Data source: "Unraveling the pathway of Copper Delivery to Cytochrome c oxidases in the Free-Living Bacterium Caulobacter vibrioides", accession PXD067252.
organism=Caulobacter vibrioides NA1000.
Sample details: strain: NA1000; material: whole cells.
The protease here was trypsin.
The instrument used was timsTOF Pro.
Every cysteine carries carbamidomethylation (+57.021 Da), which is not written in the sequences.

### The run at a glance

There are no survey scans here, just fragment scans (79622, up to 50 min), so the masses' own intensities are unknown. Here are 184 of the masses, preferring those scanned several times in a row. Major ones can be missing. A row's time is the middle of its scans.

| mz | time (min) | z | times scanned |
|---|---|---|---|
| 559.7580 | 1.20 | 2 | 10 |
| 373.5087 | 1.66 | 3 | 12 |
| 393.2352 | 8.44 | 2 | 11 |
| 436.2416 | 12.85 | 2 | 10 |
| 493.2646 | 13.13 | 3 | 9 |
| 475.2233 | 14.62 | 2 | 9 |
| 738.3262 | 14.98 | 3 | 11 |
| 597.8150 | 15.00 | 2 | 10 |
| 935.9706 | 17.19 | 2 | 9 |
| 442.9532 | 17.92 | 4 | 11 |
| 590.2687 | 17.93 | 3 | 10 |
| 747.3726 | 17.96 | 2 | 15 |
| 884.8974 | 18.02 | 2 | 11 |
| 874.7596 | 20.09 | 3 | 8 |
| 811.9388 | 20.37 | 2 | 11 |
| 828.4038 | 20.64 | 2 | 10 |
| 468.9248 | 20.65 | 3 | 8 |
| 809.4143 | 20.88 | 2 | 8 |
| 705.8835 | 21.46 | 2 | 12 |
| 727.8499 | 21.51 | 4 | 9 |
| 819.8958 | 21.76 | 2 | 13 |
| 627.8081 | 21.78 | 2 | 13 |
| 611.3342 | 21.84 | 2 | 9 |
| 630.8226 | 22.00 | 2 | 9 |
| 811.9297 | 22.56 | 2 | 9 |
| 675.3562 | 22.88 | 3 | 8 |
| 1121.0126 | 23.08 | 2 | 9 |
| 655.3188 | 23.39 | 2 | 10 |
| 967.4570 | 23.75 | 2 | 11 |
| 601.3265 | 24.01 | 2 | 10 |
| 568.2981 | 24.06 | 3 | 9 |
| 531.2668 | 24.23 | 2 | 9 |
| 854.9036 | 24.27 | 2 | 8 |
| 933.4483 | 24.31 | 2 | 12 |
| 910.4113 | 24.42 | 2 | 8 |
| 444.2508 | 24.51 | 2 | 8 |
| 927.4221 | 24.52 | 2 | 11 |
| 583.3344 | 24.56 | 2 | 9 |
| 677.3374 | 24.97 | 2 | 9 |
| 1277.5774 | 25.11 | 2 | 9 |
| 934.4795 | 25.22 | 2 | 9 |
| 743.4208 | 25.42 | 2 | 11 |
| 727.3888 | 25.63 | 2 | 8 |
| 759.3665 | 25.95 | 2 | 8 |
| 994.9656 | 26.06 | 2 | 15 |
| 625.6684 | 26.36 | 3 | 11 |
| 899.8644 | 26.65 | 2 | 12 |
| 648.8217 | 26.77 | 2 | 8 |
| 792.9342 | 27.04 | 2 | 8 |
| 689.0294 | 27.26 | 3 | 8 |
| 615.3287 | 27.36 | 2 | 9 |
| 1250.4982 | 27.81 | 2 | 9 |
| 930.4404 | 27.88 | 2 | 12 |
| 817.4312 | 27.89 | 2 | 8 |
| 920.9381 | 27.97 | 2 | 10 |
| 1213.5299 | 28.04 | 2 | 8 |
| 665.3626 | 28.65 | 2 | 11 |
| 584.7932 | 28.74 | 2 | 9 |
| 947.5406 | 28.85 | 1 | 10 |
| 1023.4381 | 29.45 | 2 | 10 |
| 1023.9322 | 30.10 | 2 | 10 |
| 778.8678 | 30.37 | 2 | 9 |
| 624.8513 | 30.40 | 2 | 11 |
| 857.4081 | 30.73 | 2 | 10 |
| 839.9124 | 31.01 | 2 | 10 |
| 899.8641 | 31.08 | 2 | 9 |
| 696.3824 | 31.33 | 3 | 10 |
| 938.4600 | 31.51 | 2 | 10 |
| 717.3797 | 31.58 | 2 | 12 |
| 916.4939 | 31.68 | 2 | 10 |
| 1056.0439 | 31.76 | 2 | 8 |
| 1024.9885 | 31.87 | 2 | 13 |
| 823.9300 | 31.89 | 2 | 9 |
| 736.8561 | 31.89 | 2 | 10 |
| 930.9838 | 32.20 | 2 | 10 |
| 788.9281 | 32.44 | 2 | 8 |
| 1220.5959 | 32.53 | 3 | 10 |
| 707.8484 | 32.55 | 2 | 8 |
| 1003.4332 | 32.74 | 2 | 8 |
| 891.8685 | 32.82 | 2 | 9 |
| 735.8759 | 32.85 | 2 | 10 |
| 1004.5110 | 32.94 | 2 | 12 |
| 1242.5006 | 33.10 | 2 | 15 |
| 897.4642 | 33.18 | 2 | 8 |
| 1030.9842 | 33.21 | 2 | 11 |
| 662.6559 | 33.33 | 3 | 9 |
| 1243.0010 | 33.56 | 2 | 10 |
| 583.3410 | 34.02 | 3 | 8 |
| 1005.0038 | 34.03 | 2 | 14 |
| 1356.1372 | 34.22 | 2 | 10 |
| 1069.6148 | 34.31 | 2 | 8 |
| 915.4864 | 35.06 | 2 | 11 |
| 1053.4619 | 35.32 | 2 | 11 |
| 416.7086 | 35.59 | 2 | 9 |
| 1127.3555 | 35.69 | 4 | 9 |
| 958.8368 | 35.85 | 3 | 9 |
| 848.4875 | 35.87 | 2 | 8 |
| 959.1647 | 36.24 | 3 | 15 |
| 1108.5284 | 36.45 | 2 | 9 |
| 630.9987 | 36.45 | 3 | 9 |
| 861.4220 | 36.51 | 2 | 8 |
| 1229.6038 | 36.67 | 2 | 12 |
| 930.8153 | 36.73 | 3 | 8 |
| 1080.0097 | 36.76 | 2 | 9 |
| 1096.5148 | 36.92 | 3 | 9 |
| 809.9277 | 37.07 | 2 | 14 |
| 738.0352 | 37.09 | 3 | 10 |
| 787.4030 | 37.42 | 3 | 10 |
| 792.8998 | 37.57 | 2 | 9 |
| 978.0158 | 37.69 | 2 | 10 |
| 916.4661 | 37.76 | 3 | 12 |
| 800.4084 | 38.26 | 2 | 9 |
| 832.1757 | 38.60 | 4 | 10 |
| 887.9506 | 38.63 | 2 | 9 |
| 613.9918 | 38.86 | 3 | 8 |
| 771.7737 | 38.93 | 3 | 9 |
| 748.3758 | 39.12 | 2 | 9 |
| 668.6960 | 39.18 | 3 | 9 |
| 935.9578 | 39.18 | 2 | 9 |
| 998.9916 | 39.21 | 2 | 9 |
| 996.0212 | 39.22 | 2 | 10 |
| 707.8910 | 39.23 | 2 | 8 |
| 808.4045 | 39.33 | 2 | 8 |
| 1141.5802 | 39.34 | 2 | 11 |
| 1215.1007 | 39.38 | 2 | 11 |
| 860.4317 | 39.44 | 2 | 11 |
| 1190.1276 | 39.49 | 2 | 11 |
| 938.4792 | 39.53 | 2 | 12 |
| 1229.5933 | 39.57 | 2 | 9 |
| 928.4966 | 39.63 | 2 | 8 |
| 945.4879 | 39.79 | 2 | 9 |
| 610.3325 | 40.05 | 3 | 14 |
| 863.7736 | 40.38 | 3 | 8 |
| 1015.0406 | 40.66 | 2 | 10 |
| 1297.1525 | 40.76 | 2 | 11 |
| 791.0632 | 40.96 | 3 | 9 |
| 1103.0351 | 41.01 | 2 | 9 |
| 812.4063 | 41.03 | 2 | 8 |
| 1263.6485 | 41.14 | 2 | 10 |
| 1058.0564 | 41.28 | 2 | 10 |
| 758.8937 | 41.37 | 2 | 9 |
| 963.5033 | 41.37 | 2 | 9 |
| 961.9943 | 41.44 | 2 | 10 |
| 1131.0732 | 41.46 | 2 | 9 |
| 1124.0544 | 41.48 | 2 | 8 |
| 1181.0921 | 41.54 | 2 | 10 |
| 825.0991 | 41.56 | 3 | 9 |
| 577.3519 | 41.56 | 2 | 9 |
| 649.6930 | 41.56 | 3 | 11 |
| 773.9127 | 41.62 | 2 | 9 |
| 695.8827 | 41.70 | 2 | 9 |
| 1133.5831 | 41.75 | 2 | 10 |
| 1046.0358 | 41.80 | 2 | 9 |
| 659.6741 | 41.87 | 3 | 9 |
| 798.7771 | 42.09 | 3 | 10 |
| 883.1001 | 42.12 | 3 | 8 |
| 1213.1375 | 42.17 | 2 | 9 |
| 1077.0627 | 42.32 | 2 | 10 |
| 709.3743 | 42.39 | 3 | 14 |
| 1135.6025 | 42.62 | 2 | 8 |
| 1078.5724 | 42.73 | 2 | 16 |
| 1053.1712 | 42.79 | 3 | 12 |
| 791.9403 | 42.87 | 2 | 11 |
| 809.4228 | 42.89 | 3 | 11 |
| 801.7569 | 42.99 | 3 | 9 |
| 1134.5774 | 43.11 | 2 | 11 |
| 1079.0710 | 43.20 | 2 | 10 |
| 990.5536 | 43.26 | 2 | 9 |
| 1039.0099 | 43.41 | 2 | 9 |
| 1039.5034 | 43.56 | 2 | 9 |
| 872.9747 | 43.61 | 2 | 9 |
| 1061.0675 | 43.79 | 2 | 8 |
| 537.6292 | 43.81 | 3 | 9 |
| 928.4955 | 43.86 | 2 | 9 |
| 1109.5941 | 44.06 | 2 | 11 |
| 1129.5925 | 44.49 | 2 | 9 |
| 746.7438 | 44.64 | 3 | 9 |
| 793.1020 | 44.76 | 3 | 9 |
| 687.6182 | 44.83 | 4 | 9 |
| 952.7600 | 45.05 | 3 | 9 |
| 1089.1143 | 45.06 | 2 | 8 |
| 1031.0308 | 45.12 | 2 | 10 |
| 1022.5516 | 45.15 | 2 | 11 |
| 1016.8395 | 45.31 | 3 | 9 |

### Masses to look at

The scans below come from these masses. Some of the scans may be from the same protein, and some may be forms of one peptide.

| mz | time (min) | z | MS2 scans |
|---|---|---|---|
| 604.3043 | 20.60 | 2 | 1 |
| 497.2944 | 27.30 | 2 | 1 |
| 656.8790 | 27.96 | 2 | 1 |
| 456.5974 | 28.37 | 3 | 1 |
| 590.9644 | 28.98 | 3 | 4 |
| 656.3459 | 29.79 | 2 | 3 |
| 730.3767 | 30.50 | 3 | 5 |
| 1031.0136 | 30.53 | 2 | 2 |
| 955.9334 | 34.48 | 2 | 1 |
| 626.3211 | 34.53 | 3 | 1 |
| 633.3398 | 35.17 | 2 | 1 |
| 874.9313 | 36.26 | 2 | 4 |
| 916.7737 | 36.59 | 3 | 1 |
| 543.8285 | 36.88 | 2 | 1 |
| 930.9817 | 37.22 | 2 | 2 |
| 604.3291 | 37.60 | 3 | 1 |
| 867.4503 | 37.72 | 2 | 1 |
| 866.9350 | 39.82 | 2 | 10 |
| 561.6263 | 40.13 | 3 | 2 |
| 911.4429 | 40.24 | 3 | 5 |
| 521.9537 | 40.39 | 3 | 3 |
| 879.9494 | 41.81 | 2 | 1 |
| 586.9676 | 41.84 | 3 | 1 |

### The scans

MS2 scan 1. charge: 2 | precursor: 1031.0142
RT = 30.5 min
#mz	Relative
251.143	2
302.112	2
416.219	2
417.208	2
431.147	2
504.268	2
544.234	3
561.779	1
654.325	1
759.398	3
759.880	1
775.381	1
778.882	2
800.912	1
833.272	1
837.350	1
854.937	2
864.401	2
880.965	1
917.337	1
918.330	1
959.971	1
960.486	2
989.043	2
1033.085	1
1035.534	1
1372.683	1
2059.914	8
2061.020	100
Hits:
1. WDEIKPQVHHVEFPDGK - 0.60
Ion assignments: b2 at 302.112, y4 at 416.219, b4 at 544.234, b5-H2O at 654.325, y13^2 at 759.398, y12-NH3 at 1372.683, prec at 2061.020

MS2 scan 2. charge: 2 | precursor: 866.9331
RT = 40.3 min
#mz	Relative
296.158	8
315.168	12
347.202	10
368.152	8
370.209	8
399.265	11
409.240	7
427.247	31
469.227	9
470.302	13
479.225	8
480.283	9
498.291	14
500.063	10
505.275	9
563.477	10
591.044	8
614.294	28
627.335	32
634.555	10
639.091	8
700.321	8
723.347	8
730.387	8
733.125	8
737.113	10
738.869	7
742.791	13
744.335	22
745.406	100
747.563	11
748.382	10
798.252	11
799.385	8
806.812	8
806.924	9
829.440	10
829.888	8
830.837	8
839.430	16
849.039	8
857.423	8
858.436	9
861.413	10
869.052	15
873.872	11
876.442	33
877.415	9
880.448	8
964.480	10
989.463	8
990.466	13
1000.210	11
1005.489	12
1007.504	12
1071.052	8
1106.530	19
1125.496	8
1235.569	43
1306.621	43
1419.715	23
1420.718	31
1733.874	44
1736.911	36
Hits:
1. EIAIAETEMPGLMATR - 0.99
Ion assignments: b3-H2O at 296.158, y3 at 347.202, b4-H2O at 409.240, b4 at 427.247, b5-H2O at 480.283, b5 at 498.291, b6 at 627.335, y7 at 745.406, b8-H2O at 839.430, b8 at 857.423, prec-NH3^2 at 858.436, y8 at 876.442, y9 at 1005.489, y10 at 1106.530, y11 at 1235.569, y12 at 1306.621, y13 at 1419.715, y13 M+1 at 1420.718

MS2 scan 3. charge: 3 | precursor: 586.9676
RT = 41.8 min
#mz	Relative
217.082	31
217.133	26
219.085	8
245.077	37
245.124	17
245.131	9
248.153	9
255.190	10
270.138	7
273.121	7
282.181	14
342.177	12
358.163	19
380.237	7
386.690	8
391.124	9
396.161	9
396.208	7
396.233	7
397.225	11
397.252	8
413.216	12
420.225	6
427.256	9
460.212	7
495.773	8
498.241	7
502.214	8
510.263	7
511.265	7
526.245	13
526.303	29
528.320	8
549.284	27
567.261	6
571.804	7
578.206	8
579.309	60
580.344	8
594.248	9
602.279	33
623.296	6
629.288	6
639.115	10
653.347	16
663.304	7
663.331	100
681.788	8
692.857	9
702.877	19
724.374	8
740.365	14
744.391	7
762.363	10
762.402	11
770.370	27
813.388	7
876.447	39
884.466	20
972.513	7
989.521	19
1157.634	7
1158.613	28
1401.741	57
Hits:
1. DELPFPAINVNDSVTK - 0.99
Ion assignments: a2 at 217.082, b2 at 245.077, PAI internal at 282.181, b3 at 358.163, PFPA internal at 413.216, PFPAI internal at 526.303, y5 at 549.284, y11^2 at 579.309, b5 at 602.279, y6 at 663.331, y13-NH3^2 at 692.857, y7-H2O at 744.391, y7 at 762.402, b7 at 770.370, y8 at 876.447, y9-NH3 at 972.513, y9 at 989.521, y11 at 1157.634, y13 at 1401.741

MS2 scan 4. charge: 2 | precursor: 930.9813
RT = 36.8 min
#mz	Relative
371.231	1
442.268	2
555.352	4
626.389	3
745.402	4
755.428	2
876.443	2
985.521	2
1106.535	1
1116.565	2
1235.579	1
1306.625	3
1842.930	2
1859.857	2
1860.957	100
Against scan 2, the neutral mass is about 128.10 Da heavier. Recurring here: scan 2's y7, y8, y10, y11 and y12. Moved by the same mass: scan 2's b4 to 555.352 (b5 here), b5 to 626.389 (b6 here), b6 to 755.428 (b7 here), b8 to 985.521 (b9 here).
Hits:
1. KEIAIAETEMPGLMATR - 0.90
Ion assignments: b3 at 371.231, b4 at 442.268, b5 at 555.352, b6 at 626.389, y7 at 745.402, b7 at 755.428, y8 at 876.443, b9 at 985.521, y10 at 1106.535, b10 at 1116.565, y11 at 1235.579, y12 at 1306.625, prec at 1860.957

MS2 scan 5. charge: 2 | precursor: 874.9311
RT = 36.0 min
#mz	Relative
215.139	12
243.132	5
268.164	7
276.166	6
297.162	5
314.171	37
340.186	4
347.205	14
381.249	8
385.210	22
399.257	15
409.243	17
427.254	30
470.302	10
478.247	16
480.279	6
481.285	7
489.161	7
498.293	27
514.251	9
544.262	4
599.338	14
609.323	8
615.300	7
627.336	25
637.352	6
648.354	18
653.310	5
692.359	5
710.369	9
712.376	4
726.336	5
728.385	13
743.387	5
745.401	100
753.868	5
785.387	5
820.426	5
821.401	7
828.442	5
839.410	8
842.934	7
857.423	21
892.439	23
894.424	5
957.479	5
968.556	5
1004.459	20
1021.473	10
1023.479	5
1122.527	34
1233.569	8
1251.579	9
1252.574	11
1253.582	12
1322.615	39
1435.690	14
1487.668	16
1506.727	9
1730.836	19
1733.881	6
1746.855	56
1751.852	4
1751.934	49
Compared with scan 2, this peptide measures about 16.00 Da heavier. The peaks in common include scan 2's b4, b5, b6, b8, y3 and y7. Moved by the same mass: scan 2's y8 to 892.439, y9 to 1021.473, y10 to 1122.527, y11 to 1251.579, y12 to 1322.615.
Hits:
1. EIAIAETEM[Oxidation]PGLMATR - 0.99
Ion assignments: a2 at 215.139, b2 at 243.132, PGL internal at 268.164, y2 at 276.166, b3 at 314.171, y3 at 347.205, AIAE internal at 385.210, a4 at 399.257, b4-H2O at 409.243, b4 at 427.254, y4 at 478.247, b5-H2O at 480.279, b5 at 498.293, a6 at 599.338, b6-H2O at 609.323, b6 at 627.336, y6 at 648.354, b7-H2O at 710.369, b7 at 728.385, y7 at 745.401, y14^2 at 753.868, y8-CH4SO at 828.442, b8-H2O at 839.410, prec-CH4SO^2 at 842.934, b8 at 857.423, y8 at 892.439, y9-CH4SO at 957.479, b9 at 1004.459, y9 at 1021.473, y10 at 1122.527, y11-H2O at 1233.569, y11 at 1251.579, y11 M+1 at 1252.574, y11 M+2 at 1253.582, y12 at 1322.615, y13 at 1435.690, y14 at 1506.727

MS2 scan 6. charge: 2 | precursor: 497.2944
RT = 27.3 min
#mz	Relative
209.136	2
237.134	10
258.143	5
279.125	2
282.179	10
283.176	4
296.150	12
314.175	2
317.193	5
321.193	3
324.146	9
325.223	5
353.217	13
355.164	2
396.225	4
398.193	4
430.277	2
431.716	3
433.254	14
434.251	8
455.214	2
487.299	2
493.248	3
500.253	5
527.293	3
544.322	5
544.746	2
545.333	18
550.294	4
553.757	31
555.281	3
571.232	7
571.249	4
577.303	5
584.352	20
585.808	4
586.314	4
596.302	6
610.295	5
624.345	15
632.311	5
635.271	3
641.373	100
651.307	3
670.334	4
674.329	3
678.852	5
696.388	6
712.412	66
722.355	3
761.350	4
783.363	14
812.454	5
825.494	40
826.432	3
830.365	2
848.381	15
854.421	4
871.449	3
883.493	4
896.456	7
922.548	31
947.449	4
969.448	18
Hits:
1. APLAPNIAAR - 0.80
2. APLAPNLAAR - 0.20
The sequence fits with Ile and with Leu.
Ion assignments, assuming the first: b3 at 282.179, y3 at 317.193, y6^2 at 321.193, a4 at 325.223, b4 at 353.217, LAPN internal at 396.225, y4 at 430.277, y5-NH3 at 527.293, y5 at 544.322, y6-NH3 at 624.345, y6 at 641.373, y7 at 712.412, y8 at 825.494, y9 at 922.548

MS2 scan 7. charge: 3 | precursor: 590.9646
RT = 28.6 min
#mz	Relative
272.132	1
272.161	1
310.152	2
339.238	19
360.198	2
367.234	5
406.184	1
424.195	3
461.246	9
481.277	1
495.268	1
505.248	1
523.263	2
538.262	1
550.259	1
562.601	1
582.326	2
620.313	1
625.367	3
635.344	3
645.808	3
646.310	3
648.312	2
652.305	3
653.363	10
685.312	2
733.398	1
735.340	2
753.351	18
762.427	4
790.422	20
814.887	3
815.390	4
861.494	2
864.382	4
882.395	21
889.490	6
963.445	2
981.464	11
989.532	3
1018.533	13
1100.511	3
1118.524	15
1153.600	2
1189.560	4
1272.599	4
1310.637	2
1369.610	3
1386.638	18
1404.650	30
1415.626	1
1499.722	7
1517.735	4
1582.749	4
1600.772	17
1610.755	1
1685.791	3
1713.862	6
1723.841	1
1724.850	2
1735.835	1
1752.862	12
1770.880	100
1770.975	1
Hits: no confident match

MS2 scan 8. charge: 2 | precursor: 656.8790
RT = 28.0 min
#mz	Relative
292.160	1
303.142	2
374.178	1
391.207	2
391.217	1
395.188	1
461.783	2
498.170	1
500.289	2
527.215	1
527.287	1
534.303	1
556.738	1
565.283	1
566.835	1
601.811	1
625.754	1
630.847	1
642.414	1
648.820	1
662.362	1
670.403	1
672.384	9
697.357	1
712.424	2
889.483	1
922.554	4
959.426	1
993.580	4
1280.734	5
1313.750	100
Hits:
1. YRAPLAPNIAAR - 0.75
2. YRAPLAPNLAAR - 0.15
The sequence fits with Ile and with Leu.
Ion assignments, assuming the first: b2-NH3 at 303.142, b3-NH3 at 374.178, b3 at 391.207, y9^2 at 461.783, y5-NH3 at 527.287, b10^2 at 534.303, y11-NH3^2 at 566.835, b6 at 672.384, y7 at 712.424, y9 at 922.554, y10 at 993.580

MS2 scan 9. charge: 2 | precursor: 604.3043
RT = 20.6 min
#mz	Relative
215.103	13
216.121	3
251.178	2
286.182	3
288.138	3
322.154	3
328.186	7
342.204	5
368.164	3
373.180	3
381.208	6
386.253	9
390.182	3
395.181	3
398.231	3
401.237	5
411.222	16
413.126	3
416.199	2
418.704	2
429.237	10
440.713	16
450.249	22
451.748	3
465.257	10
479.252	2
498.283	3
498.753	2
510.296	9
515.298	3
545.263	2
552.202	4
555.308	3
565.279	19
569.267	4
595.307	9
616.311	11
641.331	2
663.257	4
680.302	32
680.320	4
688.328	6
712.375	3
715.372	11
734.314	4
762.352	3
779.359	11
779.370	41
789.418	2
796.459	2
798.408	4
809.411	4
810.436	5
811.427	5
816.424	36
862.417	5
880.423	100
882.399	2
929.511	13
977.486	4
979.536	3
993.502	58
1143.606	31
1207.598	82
Hits:
1. DVITVDDM[Oxidation]RK - 0.99
Ion assignments: b2 at 215.103, b3 at 328.186, y3-CH4SO at 386.253, a4 at 401.237, b4-H2O at 411.222, b4 at 429.237, y7^2 at 440.713, y3 at 450.249, b5-H2O at 510.296, y4 at 565.279, y5 at 680.302, y6-CH4SO at 715.372, y6 at 779.370, y7-CH4SO at 816.424, y7 at 880.423, y8 at 993.502, prec at 1207.598

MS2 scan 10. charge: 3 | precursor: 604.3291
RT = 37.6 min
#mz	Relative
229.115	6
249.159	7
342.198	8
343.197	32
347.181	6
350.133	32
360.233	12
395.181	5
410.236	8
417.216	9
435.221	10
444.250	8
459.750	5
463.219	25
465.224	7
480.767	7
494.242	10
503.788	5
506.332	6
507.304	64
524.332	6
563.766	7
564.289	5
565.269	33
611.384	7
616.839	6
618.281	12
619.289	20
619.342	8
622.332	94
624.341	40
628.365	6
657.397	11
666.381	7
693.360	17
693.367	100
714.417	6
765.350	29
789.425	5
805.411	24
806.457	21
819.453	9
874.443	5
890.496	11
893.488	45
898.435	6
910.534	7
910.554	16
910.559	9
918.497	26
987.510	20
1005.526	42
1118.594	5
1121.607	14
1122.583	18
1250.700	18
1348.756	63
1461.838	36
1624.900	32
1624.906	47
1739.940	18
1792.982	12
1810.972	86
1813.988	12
Hits:
1. ADYIVKDISLADFGRK - 0.99
Ion assignments: VKD internal at 343.197, y6^2 at 347.181, b3 at 350.133, y3 at 360.233, a4 at 435.221, b8^2 at 459.750, b4 at 463.219, y9^2 at 503.788, y4 at 507.304, y11-NH3^2 at 616.839, y5 at 622.332, y12-NH3^2 at 666.381, y6 at 693.367, y7-NH3 at 789.425, b7 at 805.411, y7 at 806.457, a8 at 890.496, y8 at 893.488, b8 at 918.497, b9-H2O at 987.510, b9 at 1005.526, b10 at 1118.594, y10 at 1121.607, y12 at 1348.756, y13 at 1461.838, y14 at 1624.906, y15 at 1739.940, prec at 1810.972

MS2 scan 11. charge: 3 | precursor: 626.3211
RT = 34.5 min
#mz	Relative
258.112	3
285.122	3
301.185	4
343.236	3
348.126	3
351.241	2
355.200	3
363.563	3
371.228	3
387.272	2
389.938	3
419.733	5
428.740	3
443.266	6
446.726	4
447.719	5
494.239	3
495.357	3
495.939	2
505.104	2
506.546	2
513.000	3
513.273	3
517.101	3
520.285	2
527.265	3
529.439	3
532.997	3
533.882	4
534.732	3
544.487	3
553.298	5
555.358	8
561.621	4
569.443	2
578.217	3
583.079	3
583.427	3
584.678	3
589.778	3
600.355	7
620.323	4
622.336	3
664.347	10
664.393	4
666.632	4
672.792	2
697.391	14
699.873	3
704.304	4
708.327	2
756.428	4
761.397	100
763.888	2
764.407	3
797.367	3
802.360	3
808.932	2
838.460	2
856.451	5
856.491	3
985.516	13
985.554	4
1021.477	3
Compared with scan 4, this peptide measures about 15.99 Da heavier. Recurring here: scan 4's b3, b5 and b9. Shifted by that mass: scan 4's y7 to 761.397.
Hits:
1. KEIAIAETEMPGLM[Oxidation]ATR - 0.90
Ion assignments: a3 at 343.236, b3 at 371.228, b8-H2O^2 at 419.733, b8^2 at 428.740, y8^2 at 446.726, y4 at 494.239, b5 at 555.358, prec-H2O^3 at 620.323, y6 at 664.347, y7 at 761.397, b8-H2O at 838.460, b8 at 856.491, b9 at 985.516, y9 at 1021.477

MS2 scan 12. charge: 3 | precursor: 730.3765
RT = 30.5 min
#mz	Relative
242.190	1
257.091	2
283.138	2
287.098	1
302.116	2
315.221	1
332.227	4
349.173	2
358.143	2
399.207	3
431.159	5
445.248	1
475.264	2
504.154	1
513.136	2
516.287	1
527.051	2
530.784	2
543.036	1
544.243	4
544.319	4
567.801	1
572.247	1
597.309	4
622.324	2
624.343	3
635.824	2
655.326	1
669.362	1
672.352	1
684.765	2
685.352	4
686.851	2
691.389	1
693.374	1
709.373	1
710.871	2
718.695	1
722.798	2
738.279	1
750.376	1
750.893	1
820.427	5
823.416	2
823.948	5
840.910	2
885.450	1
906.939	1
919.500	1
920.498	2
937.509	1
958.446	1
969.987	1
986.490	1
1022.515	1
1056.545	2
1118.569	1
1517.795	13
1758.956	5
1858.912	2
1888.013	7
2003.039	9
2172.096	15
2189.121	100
Hits:
1. WDEIKPQVHHVEFPDGKK - 0.99
Ion assignments: b2 at 302.116, y3 at 332.227, b3 at 431.159, b4 at 544.243, y5 at 544.319, y10^2 at 597.309, b10^2 at 635.824, b5 at 672.352, b11^2 at 685.352, y6 at 691.389, y12^2 at 710.871, y13-NH3^2 at 750.893, y7 at 820.427, b13^2 at 823.416, y8 at 919.500, y9 at 1056.545, y13 at 1517.795, y15 at 1758.956, y16 at 1888.013, y17 at 2003.039, prec at 2189.121

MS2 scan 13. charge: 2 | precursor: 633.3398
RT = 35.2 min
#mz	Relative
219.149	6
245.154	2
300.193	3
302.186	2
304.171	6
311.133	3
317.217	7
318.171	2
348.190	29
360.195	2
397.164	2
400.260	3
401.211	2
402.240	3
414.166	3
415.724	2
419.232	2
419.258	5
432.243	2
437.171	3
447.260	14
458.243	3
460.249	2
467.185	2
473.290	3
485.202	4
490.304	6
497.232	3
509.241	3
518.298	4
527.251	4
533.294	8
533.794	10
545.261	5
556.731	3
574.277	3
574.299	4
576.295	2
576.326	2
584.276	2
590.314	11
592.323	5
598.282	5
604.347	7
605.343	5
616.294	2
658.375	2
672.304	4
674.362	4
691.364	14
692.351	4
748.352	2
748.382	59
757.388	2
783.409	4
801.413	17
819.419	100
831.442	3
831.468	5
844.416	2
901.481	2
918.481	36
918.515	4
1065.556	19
Hits:
1. SLFVAGTGTDLGK - 0.99
Ion assignments: y3-NH3 at 300.193, y3 at 317.217, b3 at 348.190, y9-H2O^2 at 401.211, y4 at 432.243, b4 at 447.260, a5 at 490.304, b5 at 518.298, y5 at 533.294, y6 at 590.314, y7 at 691.364, y8 at 748.382, y9-H2O at 801.413, y9 at 819.419, y10 at 918.481, y11 at 1065.556

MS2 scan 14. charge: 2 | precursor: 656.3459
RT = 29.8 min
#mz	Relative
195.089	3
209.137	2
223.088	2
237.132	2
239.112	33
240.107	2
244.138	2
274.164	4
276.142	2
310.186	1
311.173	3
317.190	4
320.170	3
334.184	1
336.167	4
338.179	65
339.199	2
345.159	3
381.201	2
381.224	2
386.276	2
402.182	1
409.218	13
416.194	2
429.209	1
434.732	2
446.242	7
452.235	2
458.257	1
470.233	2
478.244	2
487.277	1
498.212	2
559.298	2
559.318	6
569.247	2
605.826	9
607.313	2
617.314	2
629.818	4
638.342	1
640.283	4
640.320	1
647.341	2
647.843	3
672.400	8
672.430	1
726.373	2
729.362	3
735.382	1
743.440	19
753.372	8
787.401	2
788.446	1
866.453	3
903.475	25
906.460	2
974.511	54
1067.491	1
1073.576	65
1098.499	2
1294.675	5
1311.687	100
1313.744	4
Hits:
1. THVACALLEAAR - 0.99
Ion assignments: HV-CO internal at 209.137, HV internal at 237.132, b2 at 239.112, a3 at 310.186, y3 at 317.190, b3-H2O at 320.170, b3 at 338.179, CAL internal at 345.159, a4 at 381.224, VACA internal at 402.182, b4 at 409.218, ACAL internal at 416.194, y4-NH3 at 429.209, y4 at 446.242, y8^2 at 452.235, y5 at 559.318, b5 at 569.247, y11^2 at 605.826, b6 at 640.283, prec-H2O^2 at 647.341, y6 at 672.400, y7 at 743.440, b7 at 753.372, b8 at 866.453, y8 at 903.475, y9 at 974.511, y10 at 1073.576, prec at 1311.687

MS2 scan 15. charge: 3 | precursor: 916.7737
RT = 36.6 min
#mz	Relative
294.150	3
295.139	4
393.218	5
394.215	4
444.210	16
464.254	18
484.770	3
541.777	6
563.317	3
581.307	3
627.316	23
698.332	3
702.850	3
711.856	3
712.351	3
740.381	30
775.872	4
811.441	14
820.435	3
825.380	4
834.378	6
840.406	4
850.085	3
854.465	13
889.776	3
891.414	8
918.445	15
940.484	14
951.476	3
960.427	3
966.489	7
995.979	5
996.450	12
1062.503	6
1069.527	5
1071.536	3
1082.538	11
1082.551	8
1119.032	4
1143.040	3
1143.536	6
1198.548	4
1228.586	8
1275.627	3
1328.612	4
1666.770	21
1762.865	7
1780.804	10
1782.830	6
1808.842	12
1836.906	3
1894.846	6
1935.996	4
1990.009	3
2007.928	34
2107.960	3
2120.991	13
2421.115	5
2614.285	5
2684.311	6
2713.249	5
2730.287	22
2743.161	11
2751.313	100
Hits:
1. AEKDPSILNNPQNEEEEALYAVM[Oxidation]K - 0.99
Ion assignments: y2 at 294.150, y3 at 393.218, b4 at 444.210, y4 at 464.254, b10^2 at 541.777, y5-CH4SO at 563.317, b11-H2O^2 at 581.307, y5 at 627.316, b13-NH3^2 at 702.850, b14^2 at 775.872, y7 at 811.441, y14-NH3^2 at 825.380, b15^2 at 840.406, y22^3 at 850.085, b8 at 854.465, y8 at 940.484, b9-NH3 at 951.476, b17-H2O^2 at 960.427, b18-NH3^2 at 996.450, y9 at 1069.527, b10 at 1082.551, b20^2 at 1143.040, b20^2 M+1 at 1143.536, y10 at 1198.548, y14 at 1666.770, y15 at 1780.804, b16 at 1808.842, y16 at 1894.846, y17 at 2007.928, y18 at 2120.991

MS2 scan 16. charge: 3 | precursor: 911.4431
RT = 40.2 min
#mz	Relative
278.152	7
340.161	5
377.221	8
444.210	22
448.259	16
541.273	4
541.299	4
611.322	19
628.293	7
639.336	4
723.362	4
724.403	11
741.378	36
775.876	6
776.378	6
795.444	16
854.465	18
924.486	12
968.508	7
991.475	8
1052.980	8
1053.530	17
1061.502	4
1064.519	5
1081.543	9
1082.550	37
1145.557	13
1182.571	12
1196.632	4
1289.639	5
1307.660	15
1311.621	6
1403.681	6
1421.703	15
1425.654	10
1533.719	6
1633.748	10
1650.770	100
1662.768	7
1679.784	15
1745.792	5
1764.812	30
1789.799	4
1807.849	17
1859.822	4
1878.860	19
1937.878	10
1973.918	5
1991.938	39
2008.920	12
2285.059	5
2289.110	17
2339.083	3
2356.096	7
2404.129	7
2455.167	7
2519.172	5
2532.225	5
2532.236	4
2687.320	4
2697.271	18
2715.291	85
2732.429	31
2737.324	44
Compared with scan 15, this peptide measures about 15.99 Da lighter. Recurring here: scan 15's b4, b8, b10 and b14^2. Moved by the same mass: scan 15's y2 to 278.152, y3 to 377.221, y4 to 448.259, y5 to 611.322, y7 to 795.444.
Hits:
1. AEKDPSILNNPQNEEEEALYAVMK - 0.99
Ion assignments: y2 at 278.152, NPQ internal at 340.161, y3 at 377.221, b4 at 444.210, y4 at 448.259, y5 at 611.322, b6 at 628.293, b7-H2O at 723.362, y6 at 724.403, b7 at 741.378, b14^2 at 775.876, b14^2 M+1 at 776.378, y7 at 795.444, b8 at 854.465, y8 at 924.486, b9 at 968.508, b19-NH3^2 at 1052.980, y9 at 1053.530, b19^2 at 1061.502, b10 at 1082.550, y10 at 1182.571, b12-H2O at 1289.639, b12 at 1307.660, y11 at 1311.621, b13-H2O at 1403.681, b13 at 1421.703, y12 at 1425.654, b14-NH3 at 1533.719, y14-NH3 at 1633.748, y14 at 1650.770, b15-NH3 at 1662.768, b15 at 1679.784, y15 at 1764.812, y16 at 1878.860, b17 at 1937.878, y17-H2O at 1973.918, y17 at 1991.938, b18 at 2008.920, b20 at 2285.059, y20 at 2289.110, b21-NH3 at 2339.083, b21 at 2356.096, y21 at 2404.129, b22 at 2455.167, y22 at 2532.225

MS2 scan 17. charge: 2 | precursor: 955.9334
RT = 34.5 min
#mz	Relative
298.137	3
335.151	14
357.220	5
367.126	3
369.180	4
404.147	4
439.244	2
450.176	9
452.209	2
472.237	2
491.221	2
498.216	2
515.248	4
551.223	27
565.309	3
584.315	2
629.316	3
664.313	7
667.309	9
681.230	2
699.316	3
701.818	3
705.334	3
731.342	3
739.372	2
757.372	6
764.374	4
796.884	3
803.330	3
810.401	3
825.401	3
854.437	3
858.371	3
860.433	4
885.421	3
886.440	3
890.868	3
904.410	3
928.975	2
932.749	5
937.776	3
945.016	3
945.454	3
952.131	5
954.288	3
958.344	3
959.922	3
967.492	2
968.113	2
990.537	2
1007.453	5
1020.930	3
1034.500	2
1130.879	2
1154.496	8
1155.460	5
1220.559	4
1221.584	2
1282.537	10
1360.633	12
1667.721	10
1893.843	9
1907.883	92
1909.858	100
Hits:
1. LEGDTLQM[Oxidation]DDLITDCR - 0.90
Ion assignments: y2 at 335.151, y3 at 450.176, b5-H2O at 498.216, y4 at 551.223, b6 at 629.316, y5 at 664.313, b7-H2O at 739.372, b7 at 757.372, y15-NH3^2 at 890.868, b8 at 904.410, y8 at 1007.453, y9 at 1154.496, y10 at 1282.537, b12 at 1360.633

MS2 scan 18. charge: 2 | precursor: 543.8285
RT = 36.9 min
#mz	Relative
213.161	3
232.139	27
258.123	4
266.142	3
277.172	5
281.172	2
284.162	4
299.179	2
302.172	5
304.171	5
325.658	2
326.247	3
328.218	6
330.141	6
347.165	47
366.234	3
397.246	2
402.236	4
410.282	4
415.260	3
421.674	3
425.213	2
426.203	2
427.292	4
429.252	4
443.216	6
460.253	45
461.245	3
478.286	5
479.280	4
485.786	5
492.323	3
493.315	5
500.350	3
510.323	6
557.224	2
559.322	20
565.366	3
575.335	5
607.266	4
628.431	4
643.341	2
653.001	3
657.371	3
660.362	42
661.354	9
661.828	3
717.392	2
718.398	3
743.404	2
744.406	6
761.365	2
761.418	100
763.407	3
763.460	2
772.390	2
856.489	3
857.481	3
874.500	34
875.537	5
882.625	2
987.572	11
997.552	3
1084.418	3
Hits:
1. VLITTVLN[Deamidated]GR - 0.99
Ion assignments: b2 at 213.161, y2 at 232.139, TTV-H2O internal at 284.162, TTV internal at 302.172, b3 at 326.247, y3-NH3 at 330.141, y3 at 347.165, b4 at 427.292, y4-NH3 at 443.216, y4 at 460.253, y9-NH3^2 at 485.786, b5-H2O at 510.323, y5 at 559.322, y6-NH3 at 643.341, y6 at 660.362, y7-H2O at 743.404, y7 at 761.418, y8-H2O at 856.489, y8-NH3 at 857.481, y8 at 874.500, y9 at 987.572

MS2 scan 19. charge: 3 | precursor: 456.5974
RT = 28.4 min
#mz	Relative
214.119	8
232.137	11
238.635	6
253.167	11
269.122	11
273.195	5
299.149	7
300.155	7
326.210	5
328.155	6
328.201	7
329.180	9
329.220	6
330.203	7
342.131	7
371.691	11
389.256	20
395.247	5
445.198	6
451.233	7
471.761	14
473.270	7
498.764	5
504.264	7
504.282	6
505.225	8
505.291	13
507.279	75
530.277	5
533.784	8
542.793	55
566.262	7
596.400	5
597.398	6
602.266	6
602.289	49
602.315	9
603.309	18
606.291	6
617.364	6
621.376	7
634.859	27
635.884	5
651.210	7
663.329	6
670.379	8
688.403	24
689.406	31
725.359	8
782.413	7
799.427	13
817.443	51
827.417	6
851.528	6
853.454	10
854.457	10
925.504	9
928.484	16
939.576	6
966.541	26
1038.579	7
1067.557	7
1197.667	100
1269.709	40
Hits:
1. VAIAAALRPTGDGR - 0.99
Ion assignments: AAA internal at 214.119, y2 at 232.137, y9^2 at 471.761, y10-NH3^2 at 498.764, y10^2 at 507.279, y11-H2O^2 at 533.784, y11^2 at 542.793, y6 at 602.289, y13^2 at 634.859, y8-H2O at 853.454, y8-NH3 at 854.457, y11-NH3 at 1067.557, y12 at 1197.667

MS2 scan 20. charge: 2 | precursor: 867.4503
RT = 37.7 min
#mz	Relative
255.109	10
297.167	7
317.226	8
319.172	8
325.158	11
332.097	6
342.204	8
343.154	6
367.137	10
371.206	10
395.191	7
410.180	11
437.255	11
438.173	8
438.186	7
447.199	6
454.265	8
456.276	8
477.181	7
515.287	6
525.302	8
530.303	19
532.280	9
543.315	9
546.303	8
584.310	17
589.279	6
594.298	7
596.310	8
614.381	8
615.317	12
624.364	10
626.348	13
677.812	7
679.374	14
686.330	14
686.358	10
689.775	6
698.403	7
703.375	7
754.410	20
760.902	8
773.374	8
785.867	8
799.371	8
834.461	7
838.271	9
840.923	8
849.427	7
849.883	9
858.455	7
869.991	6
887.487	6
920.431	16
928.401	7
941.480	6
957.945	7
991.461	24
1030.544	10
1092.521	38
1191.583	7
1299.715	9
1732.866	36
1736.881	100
Hits:
1. LVTTGAVTAFSPMPGER - 0.90
Ion assignments: b5-H2O at 454.265, b6-H2O at 525.302, b6 at 543.315, y5 at 589.279, b7-H2O at 624.364, y6 at 686.330, prec-H2O^2 at 858.455, y8 at 920.431, y9 at 991.461, y10 at 1092.521, y11 at 1191.583

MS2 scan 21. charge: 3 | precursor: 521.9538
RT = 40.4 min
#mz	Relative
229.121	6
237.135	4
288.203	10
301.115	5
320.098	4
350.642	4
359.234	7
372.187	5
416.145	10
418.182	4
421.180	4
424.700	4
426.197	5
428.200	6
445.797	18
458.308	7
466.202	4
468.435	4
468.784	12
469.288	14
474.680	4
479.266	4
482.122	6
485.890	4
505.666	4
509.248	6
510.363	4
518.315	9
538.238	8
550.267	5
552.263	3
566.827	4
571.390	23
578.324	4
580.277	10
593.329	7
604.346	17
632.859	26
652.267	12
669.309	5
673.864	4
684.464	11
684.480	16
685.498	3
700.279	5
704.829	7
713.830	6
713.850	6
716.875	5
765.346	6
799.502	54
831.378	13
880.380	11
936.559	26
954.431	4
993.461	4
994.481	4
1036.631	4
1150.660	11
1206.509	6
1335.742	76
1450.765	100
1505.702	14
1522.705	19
Hits:
1. LDAGGDVHDLLVAIR - 0.99
Ion assignments: b2 at 229.121, VH internal at 237.135, y2 at 288.203, DAGG internal at 301.115, y3 at 359.234, y4 at 458.308, y8^2 at 468.784, y8^2 M+1 at 469.288, y9^2 at 518.315, y10-H2O^2 at 566.827, y5 at 571.390, y11^2 at 604.346, y12^2 at 632.859, y6 at 684.480, y14-H2O^2 at 716.875, b8 at 765.346, y7 at 799.502, b9 at 880.380, y8 at 936.559, b10 at 993.461, y10 at 1150.660, y13 at 1335.742, y14 at 1450.765

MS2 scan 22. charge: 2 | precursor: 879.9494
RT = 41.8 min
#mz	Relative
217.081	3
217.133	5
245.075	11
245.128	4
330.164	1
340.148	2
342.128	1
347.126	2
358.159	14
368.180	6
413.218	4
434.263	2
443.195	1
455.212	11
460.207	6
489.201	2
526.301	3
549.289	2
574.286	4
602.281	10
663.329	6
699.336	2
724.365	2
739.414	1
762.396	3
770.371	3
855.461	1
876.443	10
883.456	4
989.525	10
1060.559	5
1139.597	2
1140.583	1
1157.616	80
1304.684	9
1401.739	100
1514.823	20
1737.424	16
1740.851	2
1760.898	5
Same neutral mass as scan 3, in a different charge state and at about the same time. Recurring here: that scan's b7, y5, y6, y7, y8, y9, y11 and y13.
Hits:
1. DELPFPAINVNDSVTK - 0.99
Ion assignments: a2 at 217.081, PF-CO internal at 217.133, b2 at 245.075, PF internal at 245.128, a3 at 330.164, b3-H2O at 340.148, b3 at 358.159, PFPA internal at 413.218, y4 at 434.263, b4 at 455.212, PFPAI internal at 526.301, y5 at 549.289, a5 at 574.286, b5 at 602.281, y6 at 663.329, b6 at 699.336, y7 at 762.396, b7 at 770.371, a8 at 855.461, y8 at 876.443, b8 at 883.456, y9 at 989.525, y10 at 1060.559, y11-H2O at 1139.597, y11-NH3 at 1140.583, y11 at 1157.616, y12 at 1304.684, y13 at 1401.739, y14 at 1514.823

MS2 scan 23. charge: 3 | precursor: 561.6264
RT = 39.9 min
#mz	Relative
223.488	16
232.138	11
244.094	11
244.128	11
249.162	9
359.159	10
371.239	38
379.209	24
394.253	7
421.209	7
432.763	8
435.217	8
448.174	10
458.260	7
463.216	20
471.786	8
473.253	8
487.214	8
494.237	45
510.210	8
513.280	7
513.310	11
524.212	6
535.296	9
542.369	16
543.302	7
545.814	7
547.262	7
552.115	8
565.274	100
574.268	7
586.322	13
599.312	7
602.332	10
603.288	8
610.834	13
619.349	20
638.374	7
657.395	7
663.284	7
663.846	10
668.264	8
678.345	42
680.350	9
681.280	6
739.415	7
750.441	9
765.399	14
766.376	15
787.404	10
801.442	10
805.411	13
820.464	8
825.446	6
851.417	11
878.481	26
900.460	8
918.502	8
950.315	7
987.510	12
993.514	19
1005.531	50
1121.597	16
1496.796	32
Against scan 10, this peptide measures about 128.11 Da lighter. Shared peaks include scan 10's b4, b7, b8 and b9. Shifted by that mass: that scan's y5 to 494.237 (y4 here), y7 to 678.345 (y6 here), y10 to 993.514 (y9 here), y14 to 1496.796 (y13 here).
Hits:
1. ADYIVKDISLADFGR - 0.90
Ion assignments: y2 at 232.138, KD internal at 244.128, y3 at 379.209, b4 at 463.216, y4 at 494.237, y5-H2O at 547.262, y5 at 565.274, b11-H2O^2 at 586.322, y11-NH3^2 at 602.332, y11^2 at 610.834, y6 at 678.345, y7 at 765.399, b7-H2O at 787.404, b7 at 805.411, y8 at 878.481, b8 at 918.502, b9-H2O at 987.510, y9 at 993.514, b9 at 1005.531, y10 at 1121.597, y13 at 1496.796

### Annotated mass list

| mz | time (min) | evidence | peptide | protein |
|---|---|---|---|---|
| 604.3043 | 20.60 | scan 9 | DVITVDDM[Oxidation]RK | ahcY |
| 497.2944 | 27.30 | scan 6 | APLAPNIAAR (I or L uncertain) | bioD |
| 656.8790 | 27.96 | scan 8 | YRAPLAPNIAAR (I or L uncertain) | bioD |
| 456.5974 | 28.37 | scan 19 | VAIAAALRPTGDGR | DUF2939 domain-containing protein (A0A0H3C4C3) |
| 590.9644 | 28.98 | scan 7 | no label | - |
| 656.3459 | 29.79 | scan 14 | THVACALLEAAR | bioD |
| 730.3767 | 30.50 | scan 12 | WDEIKPQVHHVEFPDGKK | ahcY |
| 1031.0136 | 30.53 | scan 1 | WDEIKPQVHHVEFPDGK (uncertain) | ahcY, if the peptide is right |
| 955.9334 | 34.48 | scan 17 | LEGDTLQM[Oxidation]DDLITDCR | bioD |
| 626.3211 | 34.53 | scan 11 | KEIAIAETEMPGLM[Oxidation]ATR | ahcY |
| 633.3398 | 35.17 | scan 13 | SLFVAGTGTDLGK | bioD |
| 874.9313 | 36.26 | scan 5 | EIAIAETEM[Oxidation]PGLMATR | ahcY |
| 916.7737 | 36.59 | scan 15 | AEKDPSILNNPQNEEEEALYAVM[Oxidation]K | ahcY |
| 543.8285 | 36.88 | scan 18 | VLITTVLN[Deamidated]GR | Cytochrome c oxidase polypeptide II (A0A0H3C5Q4) |
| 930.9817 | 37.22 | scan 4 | KEIAIAETEMPGLMATR | ahcY |
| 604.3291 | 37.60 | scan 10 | ADYIVKDISLADFGRK | ahcY |
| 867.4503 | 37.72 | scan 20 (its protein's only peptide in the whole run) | LVTTGAVTAFSPMPGER | Phosphodiesterase I/nucleotide pyrophosphatase (A0A0H3C690) (rests on one peptide) |
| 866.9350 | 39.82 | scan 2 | EIAIAETEMPGLMATR | ahcY |
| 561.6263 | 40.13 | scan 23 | ADYIVKDISLADFGR | ahcY |
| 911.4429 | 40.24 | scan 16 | AEKDPSILNNPQNEEEEALYAVMK | ahcY |
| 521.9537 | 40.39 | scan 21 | LDAGGDVHDLLVAIR | DUF2939 domain-containing protein (A0A0H3C4C3) |
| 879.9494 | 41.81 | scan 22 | DELPFPAINVNDSVTK | ahcY |
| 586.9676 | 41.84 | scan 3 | DELPFPAINVNDSVTK | ahcY |

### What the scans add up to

- Scans 2, 3, 4, 5, 9, 10, 11, 12, 15, 16, 22 and 23: 8 peptides of Adenosylhomocysteinase (ahcY, Q9ABH0). These scans cover residues 2-33, 143-166, 204-219, 313-322 and 349-366 of its 463 residues. Scan 1 may belong here too.
- Scans 6, 8, 13, 14 and 17: 5 peptides of ATP-dependent dethiobiotin synthetase BioD (bioD, B8GVE1). These scans cover residues 3-27 and 74-101 of its 219 residues.
- Scans 19 and 21: 2 peptides of DUF2939 domain-containing protein (CCNA_00039, A0A0H3C4C3). These scans cover residues 27-41 and 123-136 of its 172 residues.